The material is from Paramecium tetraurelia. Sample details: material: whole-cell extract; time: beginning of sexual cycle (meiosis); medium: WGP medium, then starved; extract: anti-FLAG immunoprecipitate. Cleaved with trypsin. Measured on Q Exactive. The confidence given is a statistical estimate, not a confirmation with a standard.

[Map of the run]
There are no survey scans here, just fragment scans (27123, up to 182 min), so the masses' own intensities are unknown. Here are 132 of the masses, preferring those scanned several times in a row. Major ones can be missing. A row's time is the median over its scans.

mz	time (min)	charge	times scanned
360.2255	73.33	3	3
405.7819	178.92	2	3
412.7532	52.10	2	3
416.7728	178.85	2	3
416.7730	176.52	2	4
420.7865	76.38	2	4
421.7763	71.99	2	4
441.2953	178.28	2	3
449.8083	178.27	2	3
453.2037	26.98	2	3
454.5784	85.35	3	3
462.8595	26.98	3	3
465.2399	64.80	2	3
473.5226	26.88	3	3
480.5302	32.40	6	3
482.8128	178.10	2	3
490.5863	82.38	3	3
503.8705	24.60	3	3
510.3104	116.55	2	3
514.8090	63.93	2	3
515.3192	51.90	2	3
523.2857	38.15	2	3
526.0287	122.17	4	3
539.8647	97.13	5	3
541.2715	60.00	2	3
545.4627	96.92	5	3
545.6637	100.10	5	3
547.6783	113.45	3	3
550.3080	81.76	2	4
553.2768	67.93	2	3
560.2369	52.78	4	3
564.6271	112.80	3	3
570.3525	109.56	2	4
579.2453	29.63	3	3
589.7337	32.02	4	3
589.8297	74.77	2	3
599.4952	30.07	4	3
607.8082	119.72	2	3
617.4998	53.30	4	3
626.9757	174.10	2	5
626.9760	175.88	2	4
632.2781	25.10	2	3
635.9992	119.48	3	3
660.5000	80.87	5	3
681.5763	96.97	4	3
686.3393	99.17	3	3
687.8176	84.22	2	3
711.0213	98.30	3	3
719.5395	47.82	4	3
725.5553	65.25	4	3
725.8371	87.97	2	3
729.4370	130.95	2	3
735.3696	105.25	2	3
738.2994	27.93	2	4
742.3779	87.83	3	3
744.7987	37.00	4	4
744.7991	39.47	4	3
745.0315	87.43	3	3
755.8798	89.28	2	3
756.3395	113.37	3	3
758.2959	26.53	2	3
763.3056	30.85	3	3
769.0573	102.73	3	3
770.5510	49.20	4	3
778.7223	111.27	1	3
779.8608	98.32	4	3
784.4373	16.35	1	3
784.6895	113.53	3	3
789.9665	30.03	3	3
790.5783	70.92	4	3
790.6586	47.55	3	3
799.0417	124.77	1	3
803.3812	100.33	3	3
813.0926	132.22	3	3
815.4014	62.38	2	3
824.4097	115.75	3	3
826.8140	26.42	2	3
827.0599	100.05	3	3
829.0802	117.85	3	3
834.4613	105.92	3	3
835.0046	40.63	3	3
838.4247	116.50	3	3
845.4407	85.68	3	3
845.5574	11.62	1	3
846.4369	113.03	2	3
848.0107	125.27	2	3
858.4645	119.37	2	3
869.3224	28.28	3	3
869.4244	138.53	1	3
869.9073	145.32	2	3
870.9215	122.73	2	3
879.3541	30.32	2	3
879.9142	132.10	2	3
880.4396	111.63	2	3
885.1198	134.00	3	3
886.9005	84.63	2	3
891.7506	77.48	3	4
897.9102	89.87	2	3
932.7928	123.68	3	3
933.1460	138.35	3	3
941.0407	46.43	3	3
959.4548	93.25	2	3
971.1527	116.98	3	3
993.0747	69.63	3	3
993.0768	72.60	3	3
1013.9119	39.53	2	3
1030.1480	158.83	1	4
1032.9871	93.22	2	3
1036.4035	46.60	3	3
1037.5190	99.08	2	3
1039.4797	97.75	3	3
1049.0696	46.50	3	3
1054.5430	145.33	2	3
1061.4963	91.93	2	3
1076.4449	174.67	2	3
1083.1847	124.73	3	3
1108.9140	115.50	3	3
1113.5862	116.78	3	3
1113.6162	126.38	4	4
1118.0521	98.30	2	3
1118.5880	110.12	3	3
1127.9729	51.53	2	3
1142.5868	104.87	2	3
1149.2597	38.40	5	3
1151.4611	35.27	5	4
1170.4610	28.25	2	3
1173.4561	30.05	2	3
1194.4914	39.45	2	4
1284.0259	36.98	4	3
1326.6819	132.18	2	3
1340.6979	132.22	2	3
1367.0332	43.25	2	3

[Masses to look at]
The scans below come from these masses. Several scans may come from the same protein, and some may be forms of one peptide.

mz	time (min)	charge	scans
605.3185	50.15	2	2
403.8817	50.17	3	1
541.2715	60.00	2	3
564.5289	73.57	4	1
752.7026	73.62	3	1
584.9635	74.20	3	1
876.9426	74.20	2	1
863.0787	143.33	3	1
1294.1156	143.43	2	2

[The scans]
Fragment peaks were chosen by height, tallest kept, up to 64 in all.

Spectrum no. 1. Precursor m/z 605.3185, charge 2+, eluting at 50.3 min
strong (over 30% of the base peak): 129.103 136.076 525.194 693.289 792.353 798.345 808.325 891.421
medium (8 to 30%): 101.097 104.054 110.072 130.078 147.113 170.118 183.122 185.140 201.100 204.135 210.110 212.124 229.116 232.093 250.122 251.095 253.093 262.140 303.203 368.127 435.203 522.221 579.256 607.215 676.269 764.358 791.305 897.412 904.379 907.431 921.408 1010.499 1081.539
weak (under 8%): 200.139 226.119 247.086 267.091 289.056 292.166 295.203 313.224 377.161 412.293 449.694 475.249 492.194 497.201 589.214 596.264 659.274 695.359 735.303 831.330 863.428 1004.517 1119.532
Proposed sequence: KALVCGYGDVGK
Match confidence: firm, 99%
Source protein: Adenosylhomocysteinase (GSPATT00004317001, A0BCF6)
Labelled peaks: 129.103 -> y1-H2O+, 136.076 -> Y immonium, 147.113 -> y1+, 200.139 -> b2+, 204.135 -> y2+, 303.203 -> y3+, 313.224 -> b3+, 412.293 -> b4+, 475.249 -> y5+, 798.345 -> y8+, 897.412 -> y9+, 907.431 -> b9+, 1010.499 -> y10+, 1081.539 -> y11+

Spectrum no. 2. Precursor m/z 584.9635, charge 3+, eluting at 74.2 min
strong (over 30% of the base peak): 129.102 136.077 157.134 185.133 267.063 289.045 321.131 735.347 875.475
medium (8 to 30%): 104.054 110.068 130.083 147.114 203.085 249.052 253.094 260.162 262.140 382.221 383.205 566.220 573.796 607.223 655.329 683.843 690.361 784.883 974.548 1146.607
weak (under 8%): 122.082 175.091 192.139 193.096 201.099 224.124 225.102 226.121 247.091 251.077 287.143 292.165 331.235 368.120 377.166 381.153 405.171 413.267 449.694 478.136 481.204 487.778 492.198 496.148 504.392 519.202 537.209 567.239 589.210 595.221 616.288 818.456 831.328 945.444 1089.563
Proposed sequence: ALVCGYGDVGKGCAQALK
Match confidence: firm, 99%
Source protein: Adenosylhomocysteinase (GSPATT00004317001, A0BCF6)
Labelled peaks: 129.102 -> y1-H2O+, 136.077 -> Y immonium, 147.114 -> y1+, 157.134 -> a2+, 331.235 -> y3+, 487.778 -> y10++, 573.796 -> y12++, 655.329 -> y13++, 683.843 -> y14++, 690.361 -> y7+, 735.347 -> y15++, 784.883 -> y16++, 818.456 -> y8+, 875.475 -> y9+, 974.548 -> y10+, 1089.563 -> y11+, 1146.607 -> y12+

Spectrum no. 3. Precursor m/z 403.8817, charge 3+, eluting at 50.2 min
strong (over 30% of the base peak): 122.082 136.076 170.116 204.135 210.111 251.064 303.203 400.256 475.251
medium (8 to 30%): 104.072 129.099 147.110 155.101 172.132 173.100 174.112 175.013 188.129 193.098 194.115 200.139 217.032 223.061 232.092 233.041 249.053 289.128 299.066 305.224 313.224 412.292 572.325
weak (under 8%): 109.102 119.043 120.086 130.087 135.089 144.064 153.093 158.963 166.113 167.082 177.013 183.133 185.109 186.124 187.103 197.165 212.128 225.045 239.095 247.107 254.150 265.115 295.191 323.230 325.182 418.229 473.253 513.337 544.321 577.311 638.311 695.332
The same neutral mass as scan 1, at another charge and at about the same time. Shared peaks include scan 1's b2+, b3+, b4+, y2+, y3+ and y5+.
Proposed sequence: KALVCGYGDVGK
Match confidence: firm, 99%
Source protein: Adenosylhomocysteinase (GSPATT00004317001, A0BCF6)
Labelled peaks: 130.087 -> y1-NH3+, 136.076 -> Y immonium, 186.124 -> y2-H2O+, 200.139 -> b2+, 204.135 -> y2+, 303.203 -> y3+, 313.224 -> b3+, 412.292 -> b4+, 418.229 -> y4+, 475.251 -> y5+, 572.325 -> b6+, 638.311 -> y6+, 695.332 -> y7+

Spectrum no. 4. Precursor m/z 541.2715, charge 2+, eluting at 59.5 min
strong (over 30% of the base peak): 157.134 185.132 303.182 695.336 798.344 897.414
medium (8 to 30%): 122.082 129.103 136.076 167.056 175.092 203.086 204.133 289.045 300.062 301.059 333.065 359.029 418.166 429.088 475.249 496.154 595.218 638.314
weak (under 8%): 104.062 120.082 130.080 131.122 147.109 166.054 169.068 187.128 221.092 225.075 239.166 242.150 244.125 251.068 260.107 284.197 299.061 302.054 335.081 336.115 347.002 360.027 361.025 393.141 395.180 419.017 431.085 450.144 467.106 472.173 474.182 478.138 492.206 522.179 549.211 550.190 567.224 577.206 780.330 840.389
Relative to scan 1, the neutral mass is about 128.09 Da lighter. Recurring here: scan 1's y2+, y5+, y8+ and y9+. Moved by the same mass: that scan's b4+ to 284.197 (b3+ here).
Proposed sequence: ALVCGYGDVGK
Match confidence: firm, 99%
Source protein: Adenosylhomocysteinase (GSPATT00004317001, A0BCF6)
Labelled peaks: 129.103 -> y1-H2O+, 136.076 -> Y immonium, 157.134 -> a2+, 175.092 -> internal-VC-CO, 203.086 -> internal-VC, 204.133 -> y2+, 221.092 -> internal-GY, 260.107 -> internal-VCG, 284.197 -> b3+, 393.141 -> internal-GYGD, 475.249 -> y5+, 638.314 -> y6+, 695.336 -> y7+, 780.330 -> y8-H2O+, 798.344 -> y8+, 897.414 -> y9+

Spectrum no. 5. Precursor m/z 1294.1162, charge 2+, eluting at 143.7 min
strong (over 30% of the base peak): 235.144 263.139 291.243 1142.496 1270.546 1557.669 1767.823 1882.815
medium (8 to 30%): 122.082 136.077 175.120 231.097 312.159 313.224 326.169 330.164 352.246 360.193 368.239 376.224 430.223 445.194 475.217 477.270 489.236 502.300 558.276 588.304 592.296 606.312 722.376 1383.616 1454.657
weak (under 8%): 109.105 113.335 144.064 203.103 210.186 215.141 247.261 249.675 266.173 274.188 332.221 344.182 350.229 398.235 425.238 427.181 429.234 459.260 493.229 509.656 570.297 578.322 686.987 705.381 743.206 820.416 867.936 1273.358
Proposed sequence: VYITEVDPICALQGCMEGYEVVR
Match confidence: firm, 99%
Source protein: Adenosylhomocysteinase (GSPATT00004317001, A0BCF6)
Labelled peaks: 136.077 -> Y immonium, 175.120 -> y1+, 203.103 -> internal-TE-CO, 231.097 -> internal-TE, 235.144 -> a2+, 263.139 -> b2+, 274.188 -> y2+, 326.169 -> internal-DPI, 330.164 -> internal-TEV, 344.182 -> internal-ITE, 376.224 -> b3+, 425.238 -> internal-VDPI, 445.194 -> internal-TEVD, 459.260 -> b4-H2O+, 477.270 -> b4+, 502.300 -> y4+, 578.322 -> a5+, 588.304 -> b5-H2O+, 606.312 -> b5+, 705.381 -> b6+, 722.376 -> y6+, 820.416 -> b7+, 1142.496 -> y10+, 1270.546 -> y11+, 1383.616 -> y12+, 1454.657 -> y13+, 1557.669 -> y14+, 1767.823 -> y16+, 1882.815 -> y17+

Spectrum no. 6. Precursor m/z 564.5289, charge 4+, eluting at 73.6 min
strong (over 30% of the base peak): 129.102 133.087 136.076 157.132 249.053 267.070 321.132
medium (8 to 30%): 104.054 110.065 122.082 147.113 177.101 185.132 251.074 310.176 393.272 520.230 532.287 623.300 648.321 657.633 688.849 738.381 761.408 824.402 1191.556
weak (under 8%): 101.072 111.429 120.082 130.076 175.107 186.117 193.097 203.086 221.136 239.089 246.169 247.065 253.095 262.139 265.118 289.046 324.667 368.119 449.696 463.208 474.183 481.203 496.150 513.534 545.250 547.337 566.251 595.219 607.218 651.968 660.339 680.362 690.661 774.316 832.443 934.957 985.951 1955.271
Proposed sequence: ALVCGYGDVGKGCAQALKGQGCR via the M+1 peak
Match confidence: firm, 99%
Source protein: Adenosylhomocysteinase (GSPATT00004317001, A0BCF6)
Labelled peaks: 101.072 -> Q immonium, 136.076 -> Y immonium, 157.132 -> a2+, 324.667 -> y6++, 463.208 -> y4+, 520.230 -> y5+, 623.300 -> y19+++, 648.321 -> y6+, 657.633 -> y20+++, 660.339 -> y13++, 688.849 -> y14++, 690.661 -> y21+++, 738.381 -> y15++, 761.408 -> y7+, 824.402 -> y17++, 832.443 -> y8+, 985.951 -> y20++, 1191.556 -> y12+

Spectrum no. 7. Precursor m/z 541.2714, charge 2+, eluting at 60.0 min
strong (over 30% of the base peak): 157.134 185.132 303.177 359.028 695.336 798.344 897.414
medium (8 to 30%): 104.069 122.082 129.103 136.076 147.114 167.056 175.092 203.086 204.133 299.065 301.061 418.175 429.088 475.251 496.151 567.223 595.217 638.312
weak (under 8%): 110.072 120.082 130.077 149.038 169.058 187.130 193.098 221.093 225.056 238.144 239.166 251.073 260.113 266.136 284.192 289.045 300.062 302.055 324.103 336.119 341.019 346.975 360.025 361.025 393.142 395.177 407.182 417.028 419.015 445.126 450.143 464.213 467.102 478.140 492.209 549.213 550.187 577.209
Same precursor as scan 4. The peaks in common include that scan's b3+, y2+, y5+, y6+, y7+, y8+ and y9+.
Proposed sequence: ALVCGYGDVGK
Match confidence: firm, 99%
Source protein: Adenosylhomocysteinase (GSPATT00004317001, A0BCF6)
Labelled peaks: 129.103 -> y1-H2O+, 136.076 -> Y immonium, 147.114 -> y1+, 157.134 -> a2+, 185.132 -> b2+, 193.098 -> internal-GY-CO, 203.086 -> internal-VC, 204.133 -> y2+, 221.093 -> internal-GY, 284.192 -> b3+, 324.103 -> internal-CGY, 336.119 -> internal-YGD, 393.142 -> internal-GYGD, 475.251 -> y5+, 638.312 -> y6+, 695.336 -> y7+, 798.344 -> y8+, 897.414 -> y9+

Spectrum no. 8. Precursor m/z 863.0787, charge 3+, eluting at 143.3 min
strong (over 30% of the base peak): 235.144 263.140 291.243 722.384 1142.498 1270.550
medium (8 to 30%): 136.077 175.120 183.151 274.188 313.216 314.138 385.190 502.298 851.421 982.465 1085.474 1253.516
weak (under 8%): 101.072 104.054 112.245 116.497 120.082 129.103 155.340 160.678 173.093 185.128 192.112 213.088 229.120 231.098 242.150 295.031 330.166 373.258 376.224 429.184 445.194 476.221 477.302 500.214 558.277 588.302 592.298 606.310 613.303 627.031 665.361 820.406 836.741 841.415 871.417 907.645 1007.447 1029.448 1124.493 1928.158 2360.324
Same neutral mass as scan 5, in a different charge state and at about the same time. Shared peaks include scan 5's b5+, b7+, y1+, y2+, y4+, y6+, y10+ and y11+.
Proposed sequence: VYITEVDPICALQGCMEGYEVVR
Match confidence: firm, 99%
Source protein: Adenosylhomocysteinase (GSPATT00004317001, A0BCF6)
Labelled peaks: 101.072 -> Q immonium, 104.054 -> M immonium, 136.077 -> Y immonium, 175.120 -> y1+, 185.128 -> internal-AL, 213.088 -> internal-DP, 229.120 -> internal-EV, 231.098 -> internal-TE, 235.144 -> a2+, 242.150 -> internal-LQ, 263.140 -> b2+, 274.188 -> y2+, 330.166 -> internal-TEV, 373.258 -> y3+, 376.224 -> b3+, 385.190 -> internal-PICA, 445.194 -> internal-TEVD, 502.298 -> y4+, 588.302 -> b5-H2O+, 606.310 -> b5+, 665.361 -> y5+, 722.384 -> y6+, 820.406 -> b7+, 851.421 -> y7+, 982.465 -> y8+, 1085.474 -> y9+, 1124.493 -> y10-H2O+, 1142.498 -> y10+, 1253.516 -> y11-NH3+, 1270.550 -> y11+

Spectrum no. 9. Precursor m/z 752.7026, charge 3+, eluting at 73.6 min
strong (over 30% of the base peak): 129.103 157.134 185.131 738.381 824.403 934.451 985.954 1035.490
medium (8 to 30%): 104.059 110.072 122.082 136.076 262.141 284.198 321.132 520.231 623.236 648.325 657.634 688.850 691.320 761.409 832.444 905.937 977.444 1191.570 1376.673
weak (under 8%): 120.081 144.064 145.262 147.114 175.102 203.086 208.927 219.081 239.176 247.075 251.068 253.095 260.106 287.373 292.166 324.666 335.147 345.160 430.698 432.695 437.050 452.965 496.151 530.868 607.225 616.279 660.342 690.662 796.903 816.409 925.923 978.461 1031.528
Proposed sequence: ALVCGYGDVGKGCAQALKGQGCR via the M+2 peak
Match confidence: firm, 99%
Source protein: Adenosylhomocysteinase (GSPATT00004317001, A0BCF6)
Labelled peaks: 136.076 -> Y immonium, 157.134 -> a2+, 185.131 -> b2+, 203.086 -> internal-VC, 260.106 -> internal-VCG, 284.198 -> b3+, 324.666 -> y6++, 335.147 -> y3+, 520.231 -> y5+, 648.325 -> y6+, 657.634 -> y20+++, 660.342 -> y13++, 688.850 -> y14++, 690.662 -> y21+++, 738.381 -> y15++, 761.409 -> y7+, 824.403 -> y17++, 832.444 -> y8+, 905.937 -> y18++, 934.451 -> y19++, 977.444 -> y20-NH3++, 985.954 -> y20++, 1031.528 -> y10+, 1035.490 -> y21++, 1191.570 -> y12+, 1376.673 -> y14+

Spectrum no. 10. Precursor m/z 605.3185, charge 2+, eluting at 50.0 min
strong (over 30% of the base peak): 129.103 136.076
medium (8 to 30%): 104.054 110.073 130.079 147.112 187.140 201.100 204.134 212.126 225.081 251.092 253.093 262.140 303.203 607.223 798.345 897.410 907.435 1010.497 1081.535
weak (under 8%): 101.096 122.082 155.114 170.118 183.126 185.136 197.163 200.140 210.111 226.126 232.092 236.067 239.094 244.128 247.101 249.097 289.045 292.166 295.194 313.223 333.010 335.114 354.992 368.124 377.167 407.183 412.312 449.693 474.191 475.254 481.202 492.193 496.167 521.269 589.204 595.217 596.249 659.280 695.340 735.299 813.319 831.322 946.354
The same precursor as scan 1 and at about the same time. Shared peaks include scan 1's y1+, y2+, y3+, y5+, y8+, y9+, y10+ and y11+.
Proposed sequence: KALVCGYGDVGK
Match confidence: firm, 99%
Source protein: Adenosylhomocysteinase (GSPATT00004317001, A0BCF6)
Labelled peaks: 129.103 -> y1-H2O+, 136.076 -> Y immonium, 147.112 -> y1+, 200.140 -> b2+, 204.134 -> y2+, 303.203 -> y3+, 313.223 -> b3+, 475.254 -> y5+, 695.340 -> y7+, 798.345 -> y8+, 897.410 -> y9+, 907.435 -> b9+, 1010.497 -> y10+, 1081.535 -> y11+

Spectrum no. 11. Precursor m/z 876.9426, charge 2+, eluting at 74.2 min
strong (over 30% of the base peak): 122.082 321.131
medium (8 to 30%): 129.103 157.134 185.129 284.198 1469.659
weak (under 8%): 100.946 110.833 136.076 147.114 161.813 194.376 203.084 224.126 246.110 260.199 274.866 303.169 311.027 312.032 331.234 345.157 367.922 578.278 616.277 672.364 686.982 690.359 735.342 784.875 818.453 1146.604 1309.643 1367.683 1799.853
The same neutral mass as scan 2, at another charge and at about the same time. The peaks in common include scan 2's y1+, y3+, y7+, y8+, y12+, y15++ and y16++.
Proposed sequence: ALVCGYGDVGKGCAQALK
Match confidence: firm, 99%
Source protein: Adenosylhomocysteinase (GSPATT00004317001, A0BCF6)
Labelled peaks: 129.103 -> y1-H2O+, 136.076 -> Y immonium, 147.114 -> y1+, 157.134 -> a2+, 185.129 -> b2+, 260.199 -> y2+, 284.198 -> b3+, 331.234 -> y3+, 690.359 -> y7+, 735.342 -> y15++, 784.875 -> y16++, 818.453 -> y8+, 1146.604 -> y12+, 1309.643 -> y13+, 1469.659 -> y15+

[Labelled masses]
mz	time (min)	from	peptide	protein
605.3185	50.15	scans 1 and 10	KALVCGYGDVGK	Adenosylhomocysteinase (A0BCF6)
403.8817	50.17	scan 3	KALVCGYGDVGK	Adenosylhomocysteinase (A0BCF6)
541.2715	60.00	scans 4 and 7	ALVCGYGDVGK	Adenosylhomocysteinase (A0BCF6)
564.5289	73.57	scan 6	ALVCGYGDVGKGCAQALKGQGCR via the M+1 peak	Adenosylhomocysteinase (A0BCF6)
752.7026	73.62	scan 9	ALVCGYGDVGKGCAQALKGQGCR via the M+2 peak	Adenosylhomocysteinase (A0BCF6)
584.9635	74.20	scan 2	ALVCGYGDVGKGCAQALK	Adenosylhomocysteinase (A0BCF6)
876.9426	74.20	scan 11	ALVCGYGDVGKGCAQALK	Adenosylhomocysteinase (A0BCF6)
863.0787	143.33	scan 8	VYITEVDPICALQGCMEGYEVVR	Adenosylhomocysteinase (A0BCF6)
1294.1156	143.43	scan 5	VYITEVDPICALQGCMEGYEVVR	Adenosylhomocysteinase (A0BCF6)

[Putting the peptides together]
- Scans 1, 2, 3, 4, 5, 6, 7, 8, 9, 10 and 11: 5 peptides of Adenosylhomocysteinase (GSPATT00004317001, A0BCF6). These scans cover residues 257-303 of its 477 residues.